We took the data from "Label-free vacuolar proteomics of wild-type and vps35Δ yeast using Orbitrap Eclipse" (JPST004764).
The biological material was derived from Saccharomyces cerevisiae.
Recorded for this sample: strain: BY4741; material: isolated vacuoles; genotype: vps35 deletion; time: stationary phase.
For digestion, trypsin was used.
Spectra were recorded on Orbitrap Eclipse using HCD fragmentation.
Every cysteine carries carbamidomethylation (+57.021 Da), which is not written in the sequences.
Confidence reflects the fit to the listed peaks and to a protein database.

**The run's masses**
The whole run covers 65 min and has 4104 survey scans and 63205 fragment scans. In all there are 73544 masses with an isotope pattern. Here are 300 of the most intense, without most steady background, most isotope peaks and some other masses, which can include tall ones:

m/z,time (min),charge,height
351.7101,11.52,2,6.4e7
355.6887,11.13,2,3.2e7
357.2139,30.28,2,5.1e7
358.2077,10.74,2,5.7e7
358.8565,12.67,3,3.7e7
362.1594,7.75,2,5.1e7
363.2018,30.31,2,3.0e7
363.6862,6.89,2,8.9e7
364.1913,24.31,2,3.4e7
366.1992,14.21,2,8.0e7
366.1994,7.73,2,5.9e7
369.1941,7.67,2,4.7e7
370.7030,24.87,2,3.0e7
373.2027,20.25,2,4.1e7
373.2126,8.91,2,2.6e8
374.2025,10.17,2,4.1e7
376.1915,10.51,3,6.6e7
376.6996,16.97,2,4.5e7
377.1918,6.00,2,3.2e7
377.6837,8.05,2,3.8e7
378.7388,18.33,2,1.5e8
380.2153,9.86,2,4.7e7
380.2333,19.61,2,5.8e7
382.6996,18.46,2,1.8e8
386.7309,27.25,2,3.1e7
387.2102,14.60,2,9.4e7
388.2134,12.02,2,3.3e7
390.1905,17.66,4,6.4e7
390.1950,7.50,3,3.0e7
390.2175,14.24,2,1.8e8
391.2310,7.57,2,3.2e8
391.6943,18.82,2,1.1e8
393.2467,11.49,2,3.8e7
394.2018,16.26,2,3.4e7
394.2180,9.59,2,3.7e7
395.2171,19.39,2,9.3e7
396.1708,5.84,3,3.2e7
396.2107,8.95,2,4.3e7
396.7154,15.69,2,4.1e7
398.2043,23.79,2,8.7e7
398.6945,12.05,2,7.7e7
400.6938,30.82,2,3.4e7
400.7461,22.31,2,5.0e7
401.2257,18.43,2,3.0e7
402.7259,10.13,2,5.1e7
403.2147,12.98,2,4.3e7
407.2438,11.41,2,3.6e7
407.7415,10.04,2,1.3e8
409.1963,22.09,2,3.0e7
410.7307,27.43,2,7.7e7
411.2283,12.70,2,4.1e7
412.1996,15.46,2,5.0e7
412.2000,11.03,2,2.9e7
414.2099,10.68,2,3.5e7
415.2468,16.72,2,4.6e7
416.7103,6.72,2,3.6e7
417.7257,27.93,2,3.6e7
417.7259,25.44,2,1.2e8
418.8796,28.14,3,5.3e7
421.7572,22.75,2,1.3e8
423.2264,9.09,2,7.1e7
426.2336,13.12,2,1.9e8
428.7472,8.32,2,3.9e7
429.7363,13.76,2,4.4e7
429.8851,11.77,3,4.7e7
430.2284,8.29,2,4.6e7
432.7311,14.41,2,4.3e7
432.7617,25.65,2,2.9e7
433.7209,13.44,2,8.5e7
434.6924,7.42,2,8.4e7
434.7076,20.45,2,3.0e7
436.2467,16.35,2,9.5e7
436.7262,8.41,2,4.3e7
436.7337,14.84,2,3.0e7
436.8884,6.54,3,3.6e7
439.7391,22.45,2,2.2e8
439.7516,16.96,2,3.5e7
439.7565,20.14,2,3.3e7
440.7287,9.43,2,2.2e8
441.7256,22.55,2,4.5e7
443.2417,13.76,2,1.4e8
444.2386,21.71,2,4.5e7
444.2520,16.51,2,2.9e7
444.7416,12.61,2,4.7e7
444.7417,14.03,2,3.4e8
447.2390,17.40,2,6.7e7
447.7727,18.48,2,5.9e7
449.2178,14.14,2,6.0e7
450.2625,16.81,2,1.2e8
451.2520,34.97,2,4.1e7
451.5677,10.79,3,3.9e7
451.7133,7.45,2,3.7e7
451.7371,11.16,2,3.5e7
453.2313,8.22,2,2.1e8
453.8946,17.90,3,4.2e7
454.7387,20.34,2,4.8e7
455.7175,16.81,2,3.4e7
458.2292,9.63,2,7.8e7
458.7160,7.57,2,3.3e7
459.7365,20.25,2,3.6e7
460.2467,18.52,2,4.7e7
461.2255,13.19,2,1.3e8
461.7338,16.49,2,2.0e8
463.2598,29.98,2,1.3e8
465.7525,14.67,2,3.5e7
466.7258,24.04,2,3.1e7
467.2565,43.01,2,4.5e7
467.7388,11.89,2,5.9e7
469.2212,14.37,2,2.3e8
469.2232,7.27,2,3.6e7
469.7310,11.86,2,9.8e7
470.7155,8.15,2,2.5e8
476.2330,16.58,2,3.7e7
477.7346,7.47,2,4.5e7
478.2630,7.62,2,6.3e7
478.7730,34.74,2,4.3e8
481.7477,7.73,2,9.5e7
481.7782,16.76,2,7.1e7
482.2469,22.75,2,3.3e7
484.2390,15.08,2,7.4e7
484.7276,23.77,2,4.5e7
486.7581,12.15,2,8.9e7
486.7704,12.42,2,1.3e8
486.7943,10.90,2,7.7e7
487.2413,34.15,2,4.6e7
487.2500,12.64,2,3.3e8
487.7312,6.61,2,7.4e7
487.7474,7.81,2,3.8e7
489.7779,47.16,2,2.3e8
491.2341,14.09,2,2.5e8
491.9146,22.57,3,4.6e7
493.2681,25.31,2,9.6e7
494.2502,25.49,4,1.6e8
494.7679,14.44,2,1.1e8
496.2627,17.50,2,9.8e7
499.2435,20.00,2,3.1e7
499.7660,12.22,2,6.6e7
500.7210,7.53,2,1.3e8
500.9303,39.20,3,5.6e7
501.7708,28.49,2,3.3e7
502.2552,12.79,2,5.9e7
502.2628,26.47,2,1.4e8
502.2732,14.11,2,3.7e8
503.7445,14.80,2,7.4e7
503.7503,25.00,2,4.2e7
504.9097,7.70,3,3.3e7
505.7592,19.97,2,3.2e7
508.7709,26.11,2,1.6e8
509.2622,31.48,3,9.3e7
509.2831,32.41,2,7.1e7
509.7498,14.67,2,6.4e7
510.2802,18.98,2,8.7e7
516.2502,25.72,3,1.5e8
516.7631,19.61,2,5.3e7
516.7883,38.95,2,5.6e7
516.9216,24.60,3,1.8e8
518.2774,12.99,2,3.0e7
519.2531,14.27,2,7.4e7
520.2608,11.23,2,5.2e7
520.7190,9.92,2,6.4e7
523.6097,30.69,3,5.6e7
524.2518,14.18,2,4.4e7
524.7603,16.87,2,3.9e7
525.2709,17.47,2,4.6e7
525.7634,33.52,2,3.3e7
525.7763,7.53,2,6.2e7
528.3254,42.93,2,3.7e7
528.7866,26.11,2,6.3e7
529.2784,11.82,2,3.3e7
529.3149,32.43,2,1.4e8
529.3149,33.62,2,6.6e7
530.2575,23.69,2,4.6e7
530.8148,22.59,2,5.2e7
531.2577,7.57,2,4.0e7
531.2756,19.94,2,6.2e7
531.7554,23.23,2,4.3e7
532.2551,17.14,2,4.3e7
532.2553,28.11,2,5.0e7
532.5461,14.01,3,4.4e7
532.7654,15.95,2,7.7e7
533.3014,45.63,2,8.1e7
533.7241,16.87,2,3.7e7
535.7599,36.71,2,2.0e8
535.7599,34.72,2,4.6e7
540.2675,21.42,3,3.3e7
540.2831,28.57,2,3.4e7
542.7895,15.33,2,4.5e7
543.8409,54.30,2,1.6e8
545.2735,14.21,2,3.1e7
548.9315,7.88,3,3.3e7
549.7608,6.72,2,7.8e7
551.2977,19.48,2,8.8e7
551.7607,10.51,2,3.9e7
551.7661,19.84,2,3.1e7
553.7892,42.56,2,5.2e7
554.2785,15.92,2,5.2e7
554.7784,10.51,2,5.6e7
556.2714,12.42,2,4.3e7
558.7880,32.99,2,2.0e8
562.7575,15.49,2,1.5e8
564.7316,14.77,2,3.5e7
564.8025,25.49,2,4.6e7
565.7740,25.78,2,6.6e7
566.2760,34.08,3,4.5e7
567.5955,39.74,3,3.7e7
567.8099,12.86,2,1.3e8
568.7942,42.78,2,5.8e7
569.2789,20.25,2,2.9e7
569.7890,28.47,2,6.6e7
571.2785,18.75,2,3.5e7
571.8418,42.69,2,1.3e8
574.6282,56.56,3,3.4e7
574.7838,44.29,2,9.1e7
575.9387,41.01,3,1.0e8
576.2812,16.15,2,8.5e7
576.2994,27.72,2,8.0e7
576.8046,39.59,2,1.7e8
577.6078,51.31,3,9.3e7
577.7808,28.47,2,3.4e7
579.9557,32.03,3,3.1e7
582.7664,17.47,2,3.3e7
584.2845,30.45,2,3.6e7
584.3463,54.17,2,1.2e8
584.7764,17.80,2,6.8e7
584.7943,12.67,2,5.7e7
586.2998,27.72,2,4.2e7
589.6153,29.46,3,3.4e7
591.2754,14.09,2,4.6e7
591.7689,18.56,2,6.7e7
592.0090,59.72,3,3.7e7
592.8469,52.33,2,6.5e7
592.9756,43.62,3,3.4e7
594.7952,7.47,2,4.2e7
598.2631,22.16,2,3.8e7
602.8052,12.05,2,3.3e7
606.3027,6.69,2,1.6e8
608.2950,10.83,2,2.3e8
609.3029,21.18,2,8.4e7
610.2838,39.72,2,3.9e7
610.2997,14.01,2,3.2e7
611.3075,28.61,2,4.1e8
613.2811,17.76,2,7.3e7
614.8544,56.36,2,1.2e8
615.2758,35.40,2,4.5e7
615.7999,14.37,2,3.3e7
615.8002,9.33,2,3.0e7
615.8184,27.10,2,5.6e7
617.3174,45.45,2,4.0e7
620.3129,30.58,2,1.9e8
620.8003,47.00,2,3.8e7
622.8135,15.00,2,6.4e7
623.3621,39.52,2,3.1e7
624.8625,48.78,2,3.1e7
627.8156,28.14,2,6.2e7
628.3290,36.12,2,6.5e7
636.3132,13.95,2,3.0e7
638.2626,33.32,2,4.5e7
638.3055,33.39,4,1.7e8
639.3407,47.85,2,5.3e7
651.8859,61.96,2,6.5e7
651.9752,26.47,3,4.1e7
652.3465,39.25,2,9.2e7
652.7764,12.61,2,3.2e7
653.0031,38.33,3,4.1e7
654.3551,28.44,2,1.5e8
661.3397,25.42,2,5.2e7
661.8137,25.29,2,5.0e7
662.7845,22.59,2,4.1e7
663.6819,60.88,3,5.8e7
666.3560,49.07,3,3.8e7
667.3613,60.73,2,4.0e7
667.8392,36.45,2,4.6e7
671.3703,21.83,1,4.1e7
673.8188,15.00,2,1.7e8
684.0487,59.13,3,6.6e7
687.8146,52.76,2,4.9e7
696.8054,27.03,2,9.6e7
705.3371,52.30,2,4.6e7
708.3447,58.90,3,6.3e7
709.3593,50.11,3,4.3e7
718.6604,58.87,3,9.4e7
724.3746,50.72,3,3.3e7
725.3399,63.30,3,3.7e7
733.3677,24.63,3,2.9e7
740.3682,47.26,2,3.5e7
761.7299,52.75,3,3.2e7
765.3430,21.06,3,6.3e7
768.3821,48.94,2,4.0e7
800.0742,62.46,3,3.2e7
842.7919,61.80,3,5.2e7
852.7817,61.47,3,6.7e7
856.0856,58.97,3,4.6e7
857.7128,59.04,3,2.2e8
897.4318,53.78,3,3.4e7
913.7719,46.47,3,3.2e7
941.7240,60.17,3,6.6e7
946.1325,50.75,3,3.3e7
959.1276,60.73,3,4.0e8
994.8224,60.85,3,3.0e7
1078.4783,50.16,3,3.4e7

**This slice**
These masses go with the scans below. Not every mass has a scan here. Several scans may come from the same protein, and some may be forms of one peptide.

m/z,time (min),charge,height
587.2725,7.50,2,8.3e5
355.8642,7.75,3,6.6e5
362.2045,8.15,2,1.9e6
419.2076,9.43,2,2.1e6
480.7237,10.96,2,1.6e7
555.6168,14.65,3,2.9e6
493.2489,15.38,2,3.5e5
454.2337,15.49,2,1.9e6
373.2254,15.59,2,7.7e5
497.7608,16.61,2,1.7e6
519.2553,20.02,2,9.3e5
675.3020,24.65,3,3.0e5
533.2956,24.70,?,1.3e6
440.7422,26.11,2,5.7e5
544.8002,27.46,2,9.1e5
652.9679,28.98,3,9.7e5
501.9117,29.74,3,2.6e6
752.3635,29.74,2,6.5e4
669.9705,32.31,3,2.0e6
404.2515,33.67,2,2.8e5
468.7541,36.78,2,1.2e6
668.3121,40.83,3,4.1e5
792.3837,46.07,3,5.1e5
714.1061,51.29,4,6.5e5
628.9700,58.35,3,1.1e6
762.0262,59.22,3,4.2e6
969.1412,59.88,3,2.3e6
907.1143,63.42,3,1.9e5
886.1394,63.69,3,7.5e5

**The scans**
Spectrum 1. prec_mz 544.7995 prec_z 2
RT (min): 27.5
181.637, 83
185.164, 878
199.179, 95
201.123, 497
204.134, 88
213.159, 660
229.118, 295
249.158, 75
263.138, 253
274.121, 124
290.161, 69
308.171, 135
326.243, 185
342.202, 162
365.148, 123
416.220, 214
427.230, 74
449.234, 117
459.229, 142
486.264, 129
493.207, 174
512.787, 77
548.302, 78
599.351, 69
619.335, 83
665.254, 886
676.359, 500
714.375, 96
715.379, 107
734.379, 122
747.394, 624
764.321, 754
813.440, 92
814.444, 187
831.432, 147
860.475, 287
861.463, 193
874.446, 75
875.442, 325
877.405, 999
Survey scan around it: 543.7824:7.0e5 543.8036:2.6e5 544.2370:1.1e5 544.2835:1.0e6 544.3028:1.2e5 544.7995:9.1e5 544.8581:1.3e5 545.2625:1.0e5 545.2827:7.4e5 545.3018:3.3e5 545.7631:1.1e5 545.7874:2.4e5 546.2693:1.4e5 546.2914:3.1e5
Proposed peptide: DIIAGAVTGSGK [confident, 99%]
Fragment assignments: 747.394 is y9 | 676.359 is y8 | 201.123 is a2 | 229.118 is b2 | 860.475 is y10 | 342.202 is b3 | 449.234 is y5 | 204.134 is y2 | 619.335 is y7 | 548.302 is y6

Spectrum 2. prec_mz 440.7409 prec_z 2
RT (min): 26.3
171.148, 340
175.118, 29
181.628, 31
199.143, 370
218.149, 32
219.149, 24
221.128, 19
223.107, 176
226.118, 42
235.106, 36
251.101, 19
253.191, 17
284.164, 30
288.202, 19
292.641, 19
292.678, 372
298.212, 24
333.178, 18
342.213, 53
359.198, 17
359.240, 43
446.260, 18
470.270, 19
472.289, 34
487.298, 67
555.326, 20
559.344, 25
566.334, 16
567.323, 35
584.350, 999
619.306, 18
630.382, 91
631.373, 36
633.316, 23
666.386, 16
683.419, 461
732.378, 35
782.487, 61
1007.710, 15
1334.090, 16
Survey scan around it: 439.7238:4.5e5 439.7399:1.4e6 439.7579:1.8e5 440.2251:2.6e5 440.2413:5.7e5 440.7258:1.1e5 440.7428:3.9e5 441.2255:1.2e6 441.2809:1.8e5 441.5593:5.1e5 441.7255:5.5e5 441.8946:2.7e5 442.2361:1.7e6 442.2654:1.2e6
Proposed peptide: SYALLDAK [fairly confident, 90%]
Fragment assignments: 223.107 is a2 | 630.382 is y6 | 218.149 is y2 | 559.344 is y5 | 251.101 is b2 | 333.178 is y3 | 446.260 is y4

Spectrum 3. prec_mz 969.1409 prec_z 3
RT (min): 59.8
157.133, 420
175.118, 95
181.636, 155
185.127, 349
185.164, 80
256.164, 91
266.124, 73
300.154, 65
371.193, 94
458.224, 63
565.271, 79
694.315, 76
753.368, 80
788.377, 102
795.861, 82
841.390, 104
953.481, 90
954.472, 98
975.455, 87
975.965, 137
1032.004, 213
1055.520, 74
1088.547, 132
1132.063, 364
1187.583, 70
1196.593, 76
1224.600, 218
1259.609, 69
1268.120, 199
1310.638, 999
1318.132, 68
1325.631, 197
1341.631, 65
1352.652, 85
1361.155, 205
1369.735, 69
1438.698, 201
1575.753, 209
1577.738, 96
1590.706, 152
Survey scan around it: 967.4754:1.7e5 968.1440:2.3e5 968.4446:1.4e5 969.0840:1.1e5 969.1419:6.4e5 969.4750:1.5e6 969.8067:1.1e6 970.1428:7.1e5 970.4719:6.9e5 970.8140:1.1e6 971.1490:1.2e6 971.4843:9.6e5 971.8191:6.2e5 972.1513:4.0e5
Proposed peptide: ALADSGQSILCTIHQPSATLFEQFDR [confident, 99%]
Fragment assignments: 1310.638 is y11 | 157.133 is a2 | 1132.063 is y19 2+ | 185.127 is b2 | 1224.600 is y21 2+ | 1032.004 is y17 2+ | 1575.753 is y13 | 1361.155 is y24 2+ | 1438.698 is y12 | 1268.120 is y22 2+ | 1325.631 is y23 2+ | 975.965 is y16 2+ 13C | 1088.547 is y18 2+ | 841.390 is y6 | 788.377 is y13 2+ | 954.472 is y7 | 175.118 is y1 | 371.193 is b4 | 256.164 is b3 | 975.455 is y16 2+ | 1352.652 is y24-NH3 2+ | 565.271 is y4 | 694.315 is y5 | 1055.520 is y8 | 266.124 is int(HQ) | 1187.583 is y20-NH3 2+ | 1259.609 is y22-NH3 2+ | 300.154 is int(LAD) | 458.224 is b5

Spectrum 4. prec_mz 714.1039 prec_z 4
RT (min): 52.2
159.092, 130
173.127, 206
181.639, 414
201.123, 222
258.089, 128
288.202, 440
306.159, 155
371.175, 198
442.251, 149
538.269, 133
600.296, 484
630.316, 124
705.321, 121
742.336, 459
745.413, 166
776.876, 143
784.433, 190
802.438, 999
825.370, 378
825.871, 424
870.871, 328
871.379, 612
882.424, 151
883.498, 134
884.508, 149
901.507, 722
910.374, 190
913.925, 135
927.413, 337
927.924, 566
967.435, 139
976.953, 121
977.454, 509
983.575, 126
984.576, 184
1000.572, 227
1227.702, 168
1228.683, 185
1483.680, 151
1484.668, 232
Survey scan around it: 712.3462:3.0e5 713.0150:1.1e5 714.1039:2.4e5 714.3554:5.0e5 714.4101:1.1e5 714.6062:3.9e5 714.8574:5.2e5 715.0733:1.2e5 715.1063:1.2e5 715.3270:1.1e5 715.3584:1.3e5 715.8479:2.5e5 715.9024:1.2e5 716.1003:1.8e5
Proposed peptide: WFPEVHHHCPGVPCLVVGTQIDLR [fairly confident, 90%]
Fragment assignments: 802.438 is y7 | 901.507 is y8 | 871.379 is b14 2+ 13C | 742.336 is b12 2+ | 288.202 is y2 | 927.413 is b15 2+ | 870.871 is b14 2+ | 1000.572 is y9 | 371.175 is int(PCL) | 784.433 is y7-H2O | 745.413 is y6 | 306.159 is a2 | 1483.680 is b12 | 884.508 is y8-H2O 13C | 442.251 is y8-H2O 2+ | 883.498 is y8-H2O | 159.092 is immonium W | 258.089 is int(CP) | 976.953 is b16 2+

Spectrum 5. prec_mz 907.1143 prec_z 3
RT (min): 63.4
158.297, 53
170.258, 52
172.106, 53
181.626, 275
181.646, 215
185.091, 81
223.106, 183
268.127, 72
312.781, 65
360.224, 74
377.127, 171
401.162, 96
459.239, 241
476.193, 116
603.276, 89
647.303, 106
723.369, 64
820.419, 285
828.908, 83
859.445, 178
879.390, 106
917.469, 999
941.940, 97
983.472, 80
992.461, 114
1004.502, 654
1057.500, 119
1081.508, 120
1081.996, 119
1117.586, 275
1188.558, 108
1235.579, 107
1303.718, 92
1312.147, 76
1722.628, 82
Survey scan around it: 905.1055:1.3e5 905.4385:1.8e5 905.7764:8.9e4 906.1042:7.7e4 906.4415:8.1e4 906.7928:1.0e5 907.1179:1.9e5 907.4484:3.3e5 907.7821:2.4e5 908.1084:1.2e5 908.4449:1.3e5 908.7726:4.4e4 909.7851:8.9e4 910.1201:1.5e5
Proposed peptide: SYPSTDVFLVCFSVISPPSFENVK [fairly confident, 90%]
Fragment assignments: 917.469 is y8 | 1004.502 is y9 | 820.419 is y7 | 1117.586 is y10 | 459.239 is y8 2+ | 223.106 is a2 | 647.303 is int(PSTDVF) | 879.390 is b8-H2O | 185.091 is int(PS) | 360.224 is y3 | 723.369 is y6

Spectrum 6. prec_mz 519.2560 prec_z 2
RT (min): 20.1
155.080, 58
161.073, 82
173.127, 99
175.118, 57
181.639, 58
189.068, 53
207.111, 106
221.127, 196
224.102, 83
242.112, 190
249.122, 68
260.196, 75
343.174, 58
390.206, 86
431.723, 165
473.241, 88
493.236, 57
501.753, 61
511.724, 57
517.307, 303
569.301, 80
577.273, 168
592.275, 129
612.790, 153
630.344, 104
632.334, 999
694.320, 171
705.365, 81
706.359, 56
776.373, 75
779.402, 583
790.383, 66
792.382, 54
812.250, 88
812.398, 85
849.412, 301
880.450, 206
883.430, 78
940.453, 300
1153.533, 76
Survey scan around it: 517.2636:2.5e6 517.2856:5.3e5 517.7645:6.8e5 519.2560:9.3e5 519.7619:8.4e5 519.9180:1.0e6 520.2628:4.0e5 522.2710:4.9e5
Proposed peptide: PGAGCTSFLK [tentative, 50%]; or PGAGCSTFLK [doubtful, 30%]
Fragment assignments (top candidate): 940.453 is y9 | 812.398 is y7 | 883.430 is y8 | 260.196 is y2 | 155.080 is b2

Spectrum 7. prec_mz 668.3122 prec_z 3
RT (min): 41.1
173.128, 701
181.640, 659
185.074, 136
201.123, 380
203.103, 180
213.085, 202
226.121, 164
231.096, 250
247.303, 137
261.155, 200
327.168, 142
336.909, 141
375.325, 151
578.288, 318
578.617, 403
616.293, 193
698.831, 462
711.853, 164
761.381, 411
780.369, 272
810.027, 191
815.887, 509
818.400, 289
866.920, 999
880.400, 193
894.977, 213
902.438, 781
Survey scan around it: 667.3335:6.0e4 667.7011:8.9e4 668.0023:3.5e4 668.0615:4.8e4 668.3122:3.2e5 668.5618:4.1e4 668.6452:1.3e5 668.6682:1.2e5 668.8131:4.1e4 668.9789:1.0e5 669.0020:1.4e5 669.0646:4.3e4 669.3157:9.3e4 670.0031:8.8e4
Proposed peptide: AATEAYFQEHNYFGLNK [fairly confident, 90%]
Fragment assignments: 815.887 is y13 2+ | 698.831 is y11 2+ | 780.369 is y12 2+ | 261.155 is y2 | 880.400 is y14 2+ | 616.293 is y10-H2O 2+ | 226.121 is b3-H2O

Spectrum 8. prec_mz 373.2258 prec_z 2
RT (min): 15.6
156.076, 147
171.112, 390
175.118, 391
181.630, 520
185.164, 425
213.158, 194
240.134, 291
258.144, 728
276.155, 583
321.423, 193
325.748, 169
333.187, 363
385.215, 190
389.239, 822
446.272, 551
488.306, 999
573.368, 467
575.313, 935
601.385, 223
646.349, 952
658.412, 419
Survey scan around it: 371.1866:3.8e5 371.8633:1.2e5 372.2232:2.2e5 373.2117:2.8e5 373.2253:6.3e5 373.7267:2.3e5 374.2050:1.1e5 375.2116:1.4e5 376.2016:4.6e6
Proposed peptide: SGIVLEK [confident, 99%]
Fragment assignments: 488.306 is y4 | 389.239 is y3 | 258.144 is b3 | 276.155 is y2 | 185.164 is int(IV-CO) | 658.412 is y6 | 171.112 is int(GI) | 240.134 is b3-H2O | 601.385 is y5 | 213.158 is int(IV)

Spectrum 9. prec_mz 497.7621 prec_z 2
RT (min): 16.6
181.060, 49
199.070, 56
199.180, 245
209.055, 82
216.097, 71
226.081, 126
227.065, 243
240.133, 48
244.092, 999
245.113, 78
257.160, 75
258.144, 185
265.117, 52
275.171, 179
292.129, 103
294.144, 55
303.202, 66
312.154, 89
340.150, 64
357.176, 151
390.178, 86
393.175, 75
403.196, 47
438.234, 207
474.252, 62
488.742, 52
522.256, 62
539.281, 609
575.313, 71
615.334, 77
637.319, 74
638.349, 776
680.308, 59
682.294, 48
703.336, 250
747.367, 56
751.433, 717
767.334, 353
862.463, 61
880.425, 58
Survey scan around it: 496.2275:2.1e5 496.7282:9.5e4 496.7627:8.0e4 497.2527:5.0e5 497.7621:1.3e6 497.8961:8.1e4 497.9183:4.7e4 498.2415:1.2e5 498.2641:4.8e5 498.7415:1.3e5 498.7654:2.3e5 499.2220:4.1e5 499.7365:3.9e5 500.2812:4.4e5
Proposed peptide: DQIVTYQK [confident, 99%]
Fragment assignments: 244.092 is b2 | 638.349 is y5 | 751.433 is y6 | 539.281 is y4 | 227.065 is b2-NH3 | 438.234 is y3 | 258.144 is y2-NH3 | 275.171 is y2 | 357.176 is b3 | 226.081 is b2-H2O | 292.129 is int(YQ) | 257.160 is y2-H2O | 393.175 is int(TYQ) | 216.097 is a2 | 340.150 is b3-NH3 | 522.256 is y4-NH3 | 862.463 is y7-NH3 | 265.117 is int(TY)

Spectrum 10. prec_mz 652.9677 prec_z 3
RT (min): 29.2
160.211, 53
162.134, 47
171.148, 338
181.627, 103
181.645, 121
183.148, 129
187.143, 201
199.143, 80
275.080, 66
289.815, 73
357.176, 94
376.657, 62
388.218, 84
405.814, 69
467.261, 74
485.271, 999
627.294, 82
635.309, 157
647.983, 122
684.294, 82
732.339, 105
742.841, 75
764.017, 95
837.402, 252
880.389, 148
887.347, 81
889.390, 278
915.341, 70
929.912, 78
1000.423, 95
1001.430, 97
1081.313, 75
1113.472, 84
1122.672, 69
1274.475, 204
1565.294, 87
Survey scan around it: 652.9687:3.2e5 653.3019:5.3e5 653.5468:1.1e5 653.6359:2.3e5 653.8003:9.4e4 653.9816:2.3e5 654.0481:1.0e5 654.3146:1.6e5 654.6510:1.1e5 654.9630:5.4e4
Proposed peptide: VVCNPHEYNIMDPPSGK [fairly confident, 90%]
Fragment assignments: 485.271 is y5 | 171.148 is a2 | 388.218 is y4 | 1113.472 is b9 | 199.143 is b2 | 742.841 is y13 2+ | 467.261 is y5-H2O

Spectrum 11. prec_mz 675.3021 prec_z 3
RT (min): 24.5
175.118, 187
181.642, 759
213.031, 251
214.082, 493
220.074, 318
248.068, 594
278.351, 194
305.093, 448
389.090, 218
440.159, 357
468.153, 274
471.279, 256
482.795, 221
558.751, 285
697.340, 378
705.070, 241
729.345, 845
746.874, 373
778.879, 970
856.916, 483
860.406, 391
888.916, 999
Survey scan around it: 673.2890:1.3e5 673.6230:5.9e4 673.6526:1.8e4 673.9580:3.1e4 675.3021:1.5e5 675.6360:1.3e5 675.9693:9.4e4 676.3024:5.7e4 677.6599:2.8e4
Proposed peptide: SCGYVAQADNHM[Oxidation]AELSVR [fairly confident, 90%]
Fragment assignments: 888.916 is y16 2+ | 778.879 is y14 2+ | 729.345 is y13 2+ | 248.068 is b2 | 856.916 is y16-CH4SO 2+ | 305.093 is b3 | 860.406 is y15 2+ | 697.340 is y13-CH4SO 2+ | 746.874 is y14-CH4SO 2+ | 440.159 is a4 | 220.074 is a2 | 468.153 is b4 | 175.118 is y1

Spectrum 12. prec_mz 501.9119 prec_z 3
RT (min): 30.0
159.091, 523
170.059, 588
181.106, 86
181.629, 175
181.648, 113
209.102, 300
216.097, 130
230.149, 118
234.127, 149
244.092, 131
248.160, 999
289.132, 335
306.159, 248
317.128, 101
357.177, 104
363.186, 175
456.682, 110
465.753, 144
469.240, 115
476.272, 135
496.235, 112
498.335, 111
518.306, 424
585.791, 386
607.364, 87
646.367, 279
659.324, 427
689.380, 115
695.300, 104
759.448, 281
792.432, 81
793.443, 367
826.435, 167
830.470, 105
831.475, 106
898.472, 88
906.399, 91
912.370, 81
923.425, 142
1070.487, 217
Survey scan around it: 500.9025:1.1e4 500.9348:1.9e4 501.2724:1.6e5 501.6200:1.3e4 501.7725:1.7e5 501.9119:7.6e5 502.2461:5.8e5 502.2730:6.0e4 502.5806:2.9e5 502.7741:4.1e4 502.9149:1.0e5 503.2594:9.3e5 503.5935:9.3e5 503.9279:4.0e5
Proposed peptide: WFSEQHNVLDTK [confident, 99%]
Fragment assignments: 248.160 is y2 | 159.091 is immonium W | 659.324 is y11 2+ | 585.791 is y10 2+ | 306.159 is a2 | 363.186 is y3 | 826.435 is y7 | 476.272 is y4 | 230.149 is y2-H2O | 469.240 is y8-NH3 2+ | 689.380 is y6 | 496.235 is prec-NH3 3+ | 456.682 is b7-NH3 2+

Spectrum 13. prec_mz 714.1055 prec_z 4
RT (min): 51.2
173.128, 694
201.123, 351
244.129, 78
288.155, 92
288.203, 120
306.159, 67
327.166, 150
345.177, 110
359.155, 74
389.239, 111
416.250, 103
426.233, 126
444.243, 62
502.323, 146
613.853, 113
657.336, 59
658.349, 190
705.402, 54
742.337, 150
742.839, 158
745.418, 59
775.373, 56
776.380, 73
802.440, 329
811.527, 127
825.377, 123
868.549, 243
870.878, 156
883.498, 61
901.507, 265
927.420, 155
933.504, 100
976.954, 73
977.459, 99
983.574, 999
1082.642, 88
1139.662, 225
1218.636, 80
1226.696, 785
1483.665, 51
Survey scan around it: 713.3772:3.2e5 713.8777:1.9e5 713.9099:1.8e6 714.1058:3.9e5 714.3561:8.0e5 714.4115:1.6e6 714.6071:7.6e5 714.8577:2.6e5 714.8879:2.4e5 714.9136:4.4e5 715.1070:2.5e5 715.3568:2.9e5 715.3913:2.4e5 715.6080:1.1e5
Same precursor as scan 4. The peaks in common include that scan's b12 2+, b14 2+, b15 2+, b16 2+, y2, y6, y7 and y8.
Proposed peptide: WFPEVHHHCPGVPCLVVGTQIDLR [fairly confident, 90%]
Fragment assignments: 802.440 is y7 | 901.507 is y8 | 742.839 is b12 2+ 13C | 870.878 is b14 2+ | 927.420 is b15 2+ | 742.337 is b12 2+ | 288.203 is y2 | 977.459 is b16 2+ 13C | 976.954 is b16 2+ | 306.159 is a2 | 883.498 is y8-H2O | 745.418 is y6 | 1483.665 is b12

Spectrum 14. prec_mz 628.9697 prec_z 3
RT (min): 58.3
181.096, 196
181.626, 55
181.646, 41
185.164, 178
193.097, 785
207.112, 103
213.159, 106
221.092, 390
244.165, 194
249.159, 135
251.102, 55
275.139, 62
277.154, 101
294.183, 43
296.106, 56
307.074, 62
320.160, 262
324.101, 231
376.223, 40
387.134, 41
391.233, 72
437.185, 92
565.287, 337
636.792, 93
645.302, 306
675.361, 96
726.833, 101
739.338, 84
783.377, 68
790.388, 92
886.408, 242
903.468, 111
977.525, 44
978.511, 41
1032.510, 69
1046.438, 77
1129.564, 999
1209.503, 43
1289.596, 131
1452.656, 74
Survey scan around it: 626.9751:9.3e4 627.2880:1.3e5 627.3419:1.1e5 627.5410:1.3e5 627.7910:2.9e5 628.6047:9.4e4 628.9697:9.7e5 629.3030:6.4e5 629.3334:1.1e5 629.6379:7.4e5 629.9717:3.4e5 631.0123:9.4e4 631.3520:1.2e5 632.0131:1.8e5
Proposed peptide: GYVIYCPELDFHFPK [confident, 99%]
Fragment assignments: 1129.564 is y9 | 193.097 is a2 | 221.092 is b2 | 565.287 is y9 2+ | 645.302 is y10 2+ | 320.160 is b3 | 324.101 is int(YC) | 244.165 is y2 | 185.164 is int(VI-CO) | 249.159 is int(IY-CO) | 1289.596 is y10 | 903.468 is y7 | 213.159 is int(VI) | 726.833 is y11 2+ | 277.154 is int(IY) | 675.361 is y5 | 636.792 is y10-NH3 2+ | 790.388 is y6 | 437.185 is int(IYC) | 739.338 is int(PELDFH) | 1452.656 is y11 | 391.233 is y3 | 1032.510 is y8 | 783.377 is y12 2+ | 296.106 is int(YC-CO) | 387.134 is int(CPE) | 376.223 is int(YVI)

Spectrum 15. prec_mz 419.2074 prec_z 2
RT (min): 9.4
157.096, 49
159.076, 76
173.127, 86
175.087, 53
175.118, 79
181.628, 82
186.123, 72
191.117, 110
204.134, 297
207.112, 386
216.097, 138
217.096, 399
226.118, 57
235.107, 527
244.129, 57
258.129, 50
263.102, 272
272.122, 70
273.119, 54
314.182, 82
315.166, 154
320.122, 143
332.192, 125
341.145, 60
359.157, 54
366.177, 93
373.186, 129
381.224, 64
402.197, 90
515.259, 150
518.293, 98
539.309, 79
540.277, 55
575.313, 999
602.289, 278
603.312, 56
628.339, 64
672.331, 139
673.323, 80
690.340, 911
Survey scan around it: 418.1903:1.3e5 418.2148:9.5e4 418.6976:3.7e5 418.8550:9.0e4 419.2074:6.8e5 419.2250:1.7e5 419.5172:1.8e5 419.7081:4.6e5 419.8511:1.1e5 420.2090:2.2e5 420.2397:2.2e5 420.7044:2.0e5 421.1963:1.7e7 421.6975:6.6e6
Proposed peptide: FDGVSQGK [confident, 99%]
Fragment assignments: 575.313 is y6 | 690.340 is y7 | 235.107 is a2 | 204.134 is y2 | 263.102 is b2 | 315.166 is y3-NH3 | 320.122 is b3 | 672.331 is y7-H2O | 216.097 is int(SQ) | 332.192 is y3 | 518.293 is y5 | 402.197 is y4-NH3 | 314.182 is y3-H2O | 186.123 is y2-H2O | 272.122 is int(DGV) | 244.129 is int(GVS) | 226.118 is int(GVS-H2O) | 359.157 is int(DGVS) | 273.119 is int(SQG) | 157.096 is int(GV)

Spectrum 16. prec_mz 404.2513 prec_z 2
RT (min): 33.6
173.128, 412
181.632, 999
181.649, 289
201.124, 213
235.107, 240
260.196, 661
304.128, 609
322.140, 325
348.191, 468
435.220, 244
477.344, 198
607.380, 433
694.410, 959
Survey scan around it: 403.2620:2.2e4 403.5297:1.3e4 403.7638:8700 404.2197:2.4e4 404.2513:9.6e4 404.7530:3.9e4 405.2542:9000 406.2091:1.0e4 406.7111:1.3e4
Proposed peptide: LSSFLIK [tentative, 50%]; or LSSFILK [doubtful, 30%]
Fragment assignments (top candidate): 694.410 is y6 | 260.196 is y2 | 304.128 is int(SSF-H2O) | 348.191 is int(SFL) | 607.380 is y5 | 173.128 is a2 | 322.140 is int(SSF) | 435.220 is b4 | 235.107 is int(SF) | 201.124 is b2

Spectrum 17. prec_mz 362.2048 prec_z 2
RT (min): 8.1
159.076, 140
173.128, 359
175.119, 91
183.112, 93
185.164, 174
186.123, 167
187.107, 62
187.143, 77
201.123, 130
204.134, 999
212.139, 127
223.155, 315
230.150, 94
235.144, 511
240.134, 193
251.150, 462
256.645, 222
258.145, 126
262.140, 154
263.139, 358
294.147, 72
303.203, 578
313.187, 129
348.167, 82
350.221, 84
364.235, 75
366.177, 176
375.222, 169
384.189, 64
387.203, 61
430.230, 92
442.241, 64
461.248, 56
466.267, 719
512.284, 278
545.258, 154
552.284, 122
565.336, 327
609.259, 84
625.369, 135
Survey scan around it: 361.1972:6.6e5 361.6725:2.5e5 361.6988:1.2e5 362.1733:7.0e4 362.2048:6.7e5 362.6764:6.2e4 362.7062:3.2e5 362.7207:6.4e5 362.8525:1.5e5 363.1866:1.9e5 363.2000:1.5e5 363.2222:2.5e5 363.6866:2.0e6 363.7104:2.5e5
Proposed peptide: GTVYVGK [fairly confident, 90%]
Fragment assignments: 204.134 is y2 | 466.267 is y4 | 303.203 is y3 | 565.336 is y5 | 240.134 is b3-H2O | 186.123 is y2-H2O | 159.076 is b2 | 258.145 is b3 | 230.150 is a3 | 187.107 is y2-NH3

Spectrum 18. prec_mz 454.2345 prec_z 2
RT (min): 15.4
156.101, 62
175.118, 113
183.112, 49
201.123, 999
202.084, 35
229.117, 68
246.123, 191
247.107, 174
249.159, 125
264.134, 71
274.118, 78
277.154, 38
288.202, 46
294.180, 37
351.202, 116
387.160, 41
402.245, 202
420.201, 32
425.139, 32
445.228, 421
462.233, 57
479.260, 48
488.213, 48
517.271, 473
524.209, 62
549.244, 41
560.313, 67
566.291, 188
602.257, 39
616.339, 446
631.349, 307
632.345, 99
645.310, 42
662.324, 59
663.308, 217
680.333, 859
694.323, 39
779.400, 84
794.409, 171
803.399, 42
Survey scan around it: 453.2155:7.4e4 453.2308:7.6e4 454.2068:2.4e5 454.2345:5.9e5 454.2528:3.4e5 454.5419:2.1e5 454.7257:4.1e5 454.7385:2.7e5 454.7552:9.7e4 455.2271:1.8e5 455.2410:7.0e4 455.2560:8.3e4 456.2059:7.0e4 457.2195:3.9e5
Proposed peptide: QYVDNIR [confident, 99%]
Fragment assignments: 517.271 is y4 | 616.339 is y5 | 445.228 is prec-H2O 2+ | 402.245 is y3 | 175.118 is y1 | 779.400 is y6 | 274.118 is b2-H2O | 264.134 is a2 | 488.213 is b4-H2O | 288.202 is y2 | 602.257 is b5-H2O
Likely interfering peptide: DINSQGFK, charge 2, m/z 454.73; its peaks: 229.117 is b2 | 294.180 is y2 | 351.202 is y3 | 479.260 is y4 | 566.291 is y5 | 680.333 is y6

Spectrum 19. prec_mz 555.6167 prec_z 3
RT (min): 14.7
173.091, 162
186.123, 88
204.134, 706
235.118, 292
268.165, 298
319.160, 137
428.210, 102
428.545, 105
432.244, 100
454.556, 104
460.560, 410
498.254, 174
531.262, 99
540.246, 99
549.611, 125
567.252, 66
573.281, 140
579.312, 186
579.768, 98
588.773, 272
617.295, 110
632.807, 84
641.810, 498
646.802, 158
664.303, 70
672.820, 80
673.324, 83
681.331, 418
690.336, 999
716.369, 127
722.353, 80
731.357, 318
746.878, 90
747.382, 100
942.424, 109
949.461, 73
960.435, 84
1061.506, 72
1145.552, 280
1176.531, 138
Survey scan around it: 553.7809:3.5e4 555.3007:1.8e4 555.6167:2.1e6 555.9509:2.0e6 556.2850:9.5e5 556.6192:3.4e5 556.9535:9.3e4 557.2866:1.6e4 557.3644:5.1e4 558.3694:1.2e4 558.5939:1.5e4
Proposed peptide: ATLPHGKEDHFIDGK [confident, 99%]
Fragment assignments: 690.336 is y12 2+ | 204.134 is y2 | 641.810 is y11 2+ | 681.331 is y12-H2O 2+ | 460.560 is y12 3+ | 731.357 is b13 2+ | 268.165 is b3-H2O | 235.118 is int(PH) | 1145.552 is y10 | 579.312 is y5 | 498.254 is y13 3+ | 173.091 is b2 | 573.281 is y10 2+ | 319.160 is y3 | 716.369 is y6 | 549.611 is prec-H2O 3+ | 942.424 is y8-H2O | 432.244 is y4 | 747.382 is y13 2+ 13C | 746.878 is y13 2+ | 186.123 is y2-H2O | 960.435 is y8 | 632.807 is y11-H2O 2+ | 722.353 is b13-H2O 2+ | 664.303 is int(PHGKED)

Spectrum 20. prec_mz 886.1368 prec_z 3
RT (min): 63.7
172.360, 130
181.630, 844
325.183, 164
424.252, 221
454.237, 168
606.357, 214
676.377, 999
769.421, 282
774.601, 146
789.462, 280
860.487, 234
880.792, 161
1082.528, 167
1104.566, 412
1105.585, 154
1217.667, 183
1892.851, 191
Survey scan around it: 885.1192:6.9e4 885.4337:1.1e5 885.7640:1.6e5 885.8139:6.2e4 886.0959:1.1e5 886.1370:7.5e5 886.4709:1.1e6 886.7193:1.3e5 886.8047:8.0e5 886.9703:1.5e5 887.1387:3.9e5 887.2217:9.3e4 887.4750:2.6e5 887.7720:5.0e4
Proposed peptide: PINVYSIPELNQALDEALPSVFAR [fairly confident, 90%]
Fragment assignments: 676.377 is y6 | 1104.566 is y10 | 769.421 is b7-H2O | 789.462 is y7 | 860.487 is y8 | 424.252 is b4 | 1217.667 is y11 | 325.183 is b3

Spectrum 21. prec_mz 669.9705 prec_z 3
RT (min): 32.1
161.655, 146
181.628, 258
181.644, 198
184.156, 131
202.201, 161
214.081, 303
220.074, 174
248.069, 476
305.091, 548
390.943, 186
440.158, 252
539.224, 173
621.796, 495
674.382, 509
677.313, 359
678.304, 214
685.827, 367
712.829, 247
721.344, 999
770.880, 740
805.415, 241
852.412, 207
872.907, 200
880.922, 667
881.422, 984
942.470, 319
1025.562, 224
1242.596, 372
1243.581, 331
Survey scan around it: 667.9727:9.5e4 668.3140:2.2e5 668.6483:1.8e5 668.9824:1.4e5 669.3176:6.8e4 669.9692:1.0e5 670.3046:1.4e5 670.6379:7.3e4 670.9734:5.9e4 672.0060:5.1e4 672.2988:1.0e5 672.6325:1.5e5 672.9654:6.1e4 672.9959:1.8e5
Relative to scan 11, the neutral mass is about 15.99 Da lighter. Shared peaks include scan 11's b2 and b3. Shifted by that mass, divided by the ion's charge: scan 11's y13 2+ to 721.344, y14 2+ to 770.880, y15 2+ to 852.412, y16 2+ to 880.922.
Proposed peptide: SCGYVAQADNHMAELSVR [confident, 99%]
Fragment assignments: 721.344 is y13 2+ | 881.422 is y16 2+ 13C | 770.880 is y14 2+ | 880.922 is y16 2+ | 305.091 is b3 | 674.382 is y6 | 621.796 is y11 2+ | 248.069 is b2 | 1242.596 is y11 | 685.827 is y12 2+ | 677.313 is y12-NH3 2+ | 712.829 is y13-NH3 2+ | 805.415 is y7 | 852.412 is y15 2+ | 220.074 is a2

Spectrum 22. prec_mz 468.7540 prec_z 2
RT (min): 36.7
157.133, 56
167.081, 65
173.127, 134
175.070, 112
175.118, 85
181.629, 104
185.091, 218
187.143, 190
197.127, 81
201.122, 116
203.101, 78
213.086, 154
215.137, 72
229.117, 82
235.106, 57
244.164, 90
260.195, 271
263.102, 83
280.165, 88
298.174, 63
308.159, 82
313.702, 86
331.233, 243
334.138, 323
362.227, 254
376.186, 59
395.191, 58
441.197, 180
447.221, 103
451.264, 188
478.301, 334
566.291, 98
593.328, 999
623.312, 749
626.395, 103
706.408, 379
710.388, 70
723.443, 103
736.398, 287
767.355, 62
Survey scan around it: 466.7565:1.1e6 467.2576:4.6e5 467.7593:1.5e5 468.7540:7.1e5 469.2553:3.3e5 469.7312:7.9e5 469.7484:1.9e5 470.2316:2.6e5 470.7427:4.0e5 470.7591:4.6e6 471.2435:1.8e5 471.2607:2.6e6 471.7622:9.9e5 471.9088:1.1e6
Proposed peptide: ETIDFALK [confident, 99%]
Fragment assignments: 593.328 is y5 | 706.408 is y6 | 478.301 is y4 | 334.138 is int(DFA) | 260.195 is y2 | 331.233 is y3 | 441.197 is b4-H2O | 213.086 is b2-H2O | 447.221 is int(IDFA) | 203.101 is a2 | 376.186 is int(IDF)

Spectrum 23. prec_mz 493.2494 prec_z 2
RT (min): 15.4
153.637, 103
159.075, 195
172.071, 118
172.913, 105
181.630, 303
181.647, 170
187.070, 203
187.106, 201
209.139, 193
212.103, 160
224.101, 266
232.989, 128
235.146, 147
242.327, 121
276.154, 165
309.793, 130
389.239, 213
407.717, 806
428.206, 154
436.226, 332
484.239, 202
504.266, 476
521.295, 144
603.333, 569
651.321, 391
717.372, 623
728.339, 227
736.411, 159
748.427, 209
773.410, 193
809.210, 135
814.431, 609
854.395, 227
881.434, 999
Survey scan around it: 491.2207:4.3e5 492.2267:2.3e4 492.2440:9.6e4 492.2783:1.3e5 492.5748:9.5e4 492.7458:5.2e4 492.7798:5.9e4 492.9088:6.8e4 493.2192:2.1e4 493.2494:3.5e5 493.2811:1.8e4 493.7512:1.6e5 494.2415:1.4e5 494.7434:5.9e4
Proposed peptide: NGPNVDLEK [confident, 99%]
Fragment assignments: 407.717 is y7 2+ | 717.372 is y6 | 814.431 is y7 | 603.333 is y5 | 504.266 is y4 | 436.226 is y8 2+ | 389.239 is y3 | 484.239 is prec-H2O 2+ | 276.154 is y2 | 212.103 is int(PN) | 172.071 is b2

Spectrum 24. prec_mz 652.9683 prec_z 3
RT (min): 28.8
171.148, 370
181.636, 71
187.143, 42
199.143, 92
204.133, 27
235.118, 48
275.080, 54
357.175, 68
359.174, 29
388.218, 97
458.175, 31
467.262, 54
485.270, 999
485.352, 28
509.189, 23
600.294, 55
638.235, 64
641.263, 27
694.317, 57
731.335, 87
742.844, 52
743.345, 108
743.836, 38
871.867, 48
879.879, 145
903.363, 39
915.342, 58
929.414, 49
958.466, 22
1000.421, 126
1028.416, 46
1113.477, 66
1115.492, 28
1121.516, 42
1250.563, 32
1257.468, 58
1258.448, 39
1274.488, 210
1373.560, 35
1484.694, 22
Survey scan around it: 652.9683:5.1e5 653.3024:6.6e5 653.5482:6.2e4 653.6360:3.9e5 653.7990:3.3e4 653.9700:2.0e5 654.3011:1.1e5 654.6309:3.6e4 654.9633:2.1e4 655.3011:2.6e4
Same precursor as scan 10 and at about the same time. The peaks in common include scan 10's b2, b9, y4, y5 and y13 2+.
Proposed peptide: VVCNPHEYNIMDPPSGK [confident, 99%]
Fragment assignments: 485.270 is y5 | 171.148 is a2 | 879.879 is y15 2+ | 388.218 is y4 | 199.143 is b2 | 731.335 is y7 | 1113.477 is b9 | 694.317 is y12 2+ | 600.294 is y6 | 275.080 is int(CN) | 467.262 is y5-H2O | 742.844 is y13 2+ | 929.414 is y16 2+ | 235.118 is int(PH) | 1121.516 is y10 | 1250.563 is y11 | 359.174 is b3 | 204.133 is y2 | 641.263 is int(PHEYN) | 509.189 is int(CNPH) | 958.466 is y9 | 1484.694 is y13

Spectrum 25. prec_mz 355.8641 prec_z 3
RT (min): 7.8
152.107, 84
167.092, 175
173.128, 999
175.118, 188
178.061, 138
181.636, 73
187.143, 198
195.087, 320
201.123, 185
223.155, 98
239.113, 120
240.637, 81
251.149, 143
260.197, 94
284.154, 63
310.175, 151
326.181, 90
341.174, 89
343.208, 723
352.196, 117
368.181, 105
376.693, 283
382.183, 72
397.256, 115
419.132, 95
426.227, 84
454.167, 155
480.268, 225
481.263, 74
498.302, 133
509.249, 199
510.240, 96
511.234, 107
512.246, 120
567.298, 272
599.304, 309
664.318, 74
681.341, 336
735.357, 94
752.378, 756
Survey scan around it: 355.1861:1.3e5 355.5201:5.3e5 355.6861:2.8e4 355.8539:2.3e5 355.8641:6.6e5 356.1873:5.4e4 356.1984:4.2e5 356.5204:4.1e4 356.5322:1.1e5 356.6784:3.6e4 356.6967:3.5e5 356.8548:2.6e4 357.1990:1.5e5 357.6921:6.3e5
Proposed peptide: LTVANSHPAR [confident, 99%]
Fragment assignments: 173.128 is int(TV-CO) | 752.378 is y7 | 343.208 is y3 | 681.341 is y6 | 376.693 is y7 2+ | 567.298 is y5 | 480.268 is y4 | 187.143 is a2 | 175.118 is y1 | 201.123 is int(TV) | 368.181 is y7-NH3 2+ | 735.357 is y7-NH3 | 326.181 is y3-NH3 | 341.174 is y6 2+ | 426.227 is y8 2+ | 240.637 is y4 2+ | 664.318 is y6-NH3 | 284.154 is y5 2+

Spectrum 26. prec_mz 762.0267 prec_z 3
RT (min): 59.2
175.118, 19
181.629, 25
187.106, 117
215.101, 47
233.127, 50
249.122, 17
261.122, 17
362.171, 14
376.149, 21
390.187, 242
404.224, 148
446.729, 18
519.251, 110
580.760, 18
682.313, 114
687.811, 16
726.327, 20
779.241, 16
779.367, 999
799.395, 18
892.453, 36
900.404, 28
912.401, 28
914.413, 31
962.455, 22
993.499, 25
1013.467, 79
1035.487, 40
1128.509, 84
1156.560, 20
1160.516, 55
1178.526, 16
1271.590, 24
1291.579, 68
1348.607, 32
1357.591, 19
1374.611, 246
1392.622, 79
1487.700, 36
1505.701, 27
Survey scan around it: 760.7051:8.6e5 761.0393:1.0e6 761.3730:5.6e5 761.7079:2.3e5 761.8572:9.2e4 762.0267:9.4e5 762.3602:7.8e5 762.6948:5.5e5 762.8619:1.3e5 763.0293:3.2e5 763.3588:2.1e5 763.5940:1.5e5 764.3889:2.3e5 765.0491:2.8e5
Proposed peptide: DVFTWNHLDYTIPYDGATR [confident, 99%]
Fragment assignments: 779.367 is y7 | 1374.611 is b11-H2O | 390.187 is y7 2+ | 404.224 is y4 | 187.106 is a2 | 682.313 is y6 | 519.251 is y5 | 1128.509 is b9 | 1392.622 is b11 | 1291.579 is b10 | 233.127 is int(PY-CO) | 215.101 is b2 | 1035.487 is y17 2+ | 1487.700 is b12-H2O | 892.453 is y8 | 900.404 is b7 | 1505.701 is b12 | 993.499 is y9 | 1271.590 is y11 | 376.149 is int(PYD) | 1156.560 is y10 | 175.118 is y1 | 446.729 is y8 2+ | 249.122 is int(FT) | 261.122 is int(PY) | 687.811 is b11-H2O 2+ | 362.171 is b3

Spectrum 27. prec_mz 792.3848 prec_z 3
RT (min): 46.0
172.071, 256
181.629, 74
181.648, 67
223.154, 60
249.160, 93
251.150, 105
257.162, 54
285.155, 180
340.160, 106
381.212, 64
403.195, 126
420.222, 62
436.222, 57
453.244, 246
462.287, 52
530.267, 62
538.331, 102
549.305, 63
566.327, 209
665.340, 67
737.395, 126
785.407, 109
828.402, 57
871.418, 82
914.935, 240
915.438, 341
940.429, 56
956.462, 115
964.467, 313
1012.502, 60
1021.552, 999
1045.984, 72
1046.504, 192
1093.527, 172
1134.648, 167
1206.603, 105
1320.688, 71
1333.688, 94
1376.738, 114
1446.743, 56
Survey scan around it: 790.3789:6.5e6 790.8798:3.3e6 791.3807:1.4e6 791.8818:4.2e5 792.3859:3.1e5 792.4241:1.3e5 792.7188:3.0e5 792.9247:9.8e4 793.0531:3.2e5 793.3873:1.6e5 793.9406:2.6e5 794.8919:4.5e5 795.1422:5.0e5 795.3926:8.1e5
Proposed peptide: GNLYVSGDSYILHQYHFAYK [confident, 99%]
Fragment assignments: 915.438 is b16-H2O 2+ | 964.467 is y16 2+ | 172.071 is b2 | 914.935 is y15 2+ | 285.155 is b3 | 1093.527 is y8 | 956.462 is y7 | 251.150 is int(LH) | 1206.603 is y9 | 871.418 is y14 2+ | 665.340 is y5 | 381.212 is y3 | 223.154 is int(LH-CO) | 828.402 is y6 | 257.162 is a3

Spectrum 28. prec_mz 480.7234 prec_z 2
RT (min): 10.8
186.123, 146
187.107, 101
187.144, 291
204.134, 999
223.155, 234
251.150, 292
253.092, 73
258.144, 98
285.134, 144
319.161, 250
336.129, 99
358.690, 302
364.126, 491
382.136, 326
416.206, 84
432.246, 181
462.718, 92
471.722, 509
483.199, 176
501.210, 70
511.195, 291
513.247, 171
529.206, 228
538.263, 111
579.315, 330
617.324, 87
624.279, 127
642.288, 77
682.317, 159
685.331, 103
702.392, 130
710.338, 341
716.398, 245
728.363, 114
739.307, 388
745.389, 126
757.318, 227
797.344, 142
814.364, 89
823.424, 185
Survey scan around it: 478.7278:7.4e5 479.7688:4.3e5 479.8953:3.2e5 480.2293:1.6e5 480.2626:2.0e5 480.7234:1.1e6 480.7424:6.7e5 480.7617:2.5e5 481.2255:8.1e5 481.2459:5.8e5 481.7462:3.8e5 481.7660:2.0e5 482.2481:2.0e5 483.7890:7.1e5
Compared with scan 19, the neutral mass is about 704.40 Da lighter. Recurring here: that scan's y2, y3, y4 and y5.
Proposed peptide: EDHFIDGK [confident, 99%]
Fragment assignments: 204.134 is y2 | 471.722 is prec-H2O 2+ | 364.126 is b3-H2O | 739.307 is b6-H2O | 579.315 is y5 | 382.136 is b3 | 358.690 is y6 2+ | 511.195 is b4-H2O | 319.161 is y3 | 529.206 is b4 | 757.318 is b6 | 432.246 is y4 | 513.247 is int(DHFI) | 186.123 is y2-H2O | 285.134 is int(HF) | 624.279 is b5-H2O | 187.107 is y2-NH3 | 416.206 is y7 2+ | 642.288 is b5 | 253.092 is int(DH) | 501.210 is a4
Likely interfering peptide: HLTGEFEK, charge 2, m/z 480.74; its peaks: 251.150 is b2 | 538.263 is b5 | 685.331 is b6 | 710.338 is y6 | 823.424 is y7

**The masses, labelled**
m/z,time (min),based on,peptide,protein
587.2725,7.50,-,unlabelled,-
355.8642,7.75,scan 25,LTVANSHPAR,VCX1
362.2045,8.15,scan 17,GTVYVGK,SPC2
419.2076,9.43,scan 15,FDGVSQGK,ERG13
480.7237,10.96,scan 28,EDHFIDGK,VCX1
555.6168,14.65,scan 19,ATLPHGKEDHFIDGK,VCX1
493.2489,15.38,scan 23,NGPNVDLEK,PDR12
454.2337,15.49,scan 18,QYVDNIR,PDR12
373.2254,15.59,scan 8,SGIVLEK,QRI1
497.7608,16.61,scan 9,DQIVTYQK,SPC2
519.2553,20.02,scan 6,PGAGCTSFLK (uncertain),-
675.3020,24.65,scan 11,SCGYVAQADNHM[Oxidation]AELSVR,PDR12
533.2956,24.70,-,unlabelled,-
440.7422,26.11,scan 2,SYALLDAK,SPC2
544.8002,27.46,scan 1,DIIAGAVTGSGK,DRS1
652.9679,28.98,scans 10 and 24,VVCNPHEYNIMDPPSGK,PDR12
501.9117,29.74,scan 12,WFSEQHNVLDTK,SPC2
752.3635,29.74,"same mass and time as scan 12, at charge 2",WFSEQHNVLDTK,SPC2
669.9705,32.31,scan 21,SCGYVAQADNHMAELSVR,PDR12
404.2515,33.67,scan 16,LSSFLIK (uncertain),"PDR12 (or a close relative), if the peptide is right"
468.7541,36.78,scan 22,ETIDFALK,PDR12
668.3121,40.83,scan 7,AATEAYFQEHNYFGLNK,QRI1
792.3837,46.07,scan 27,GNLYVSGDSYILHQYHFAYK,PDR12
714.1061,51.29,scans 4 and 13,WFPEVHHHCPGVPCLVVGTQIDLR,CDC42
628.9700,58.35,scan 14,GYVIYCPELDFHFPK,PDR12
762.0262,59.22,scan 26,DVFTWNHLDYTIPYDGATR,PDR12
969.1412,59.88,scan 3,ALADSGQSILCTIHQPSATLFEQFDR,PDR12
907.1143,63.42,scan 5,SYPSTDVFLVCFSVISPPSFENVK,CDC42
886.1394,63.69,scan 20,PINVYSIPELNQALDEALPSVFAR,SPC2

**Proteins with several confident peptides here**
- Scans 2, 9, 12, 17 and 20: 5 peptides of Signal peptidase complex subunit 2 (SPC2, Q04969). These scans cover residues 6-29, 35-42, 66-73, 96-102 and 164-175 of its 178 residues.
- Scans 3, 10, 11, 14, 18, 21, 22, 23, 24, 26 and 27: 9 peptides of ATP-dependent permease PDR12 (PDR12, Q02785). These scans cover residues 224-238, 243-250, 265-271, 740-759, 826-834, 840-858, 918-935, 1028-1053 and 1377-1393 of its 1511 residues. Scan 16 may belong here too.
- Scans 4, 5 and 13: 2 peptides of Cell division control protein 42 (CDC42, P19073). These scans cover residues 71-94 and 97-120 of its 191 residues.
- Scans 7 and 8: 2 peptides of UDP-N-acetylglucosamine pyrophosphorylase (QRI1, P43123). These scans cover residues 170-186 and 471-477 of its 477 residues.
- Scans 19, 25 and 28: 3 peptides of Vacuolar calcium ion transporter (VCX1, Q99385). These scans cover residues 8-17 and 181-195 of its 411 residues.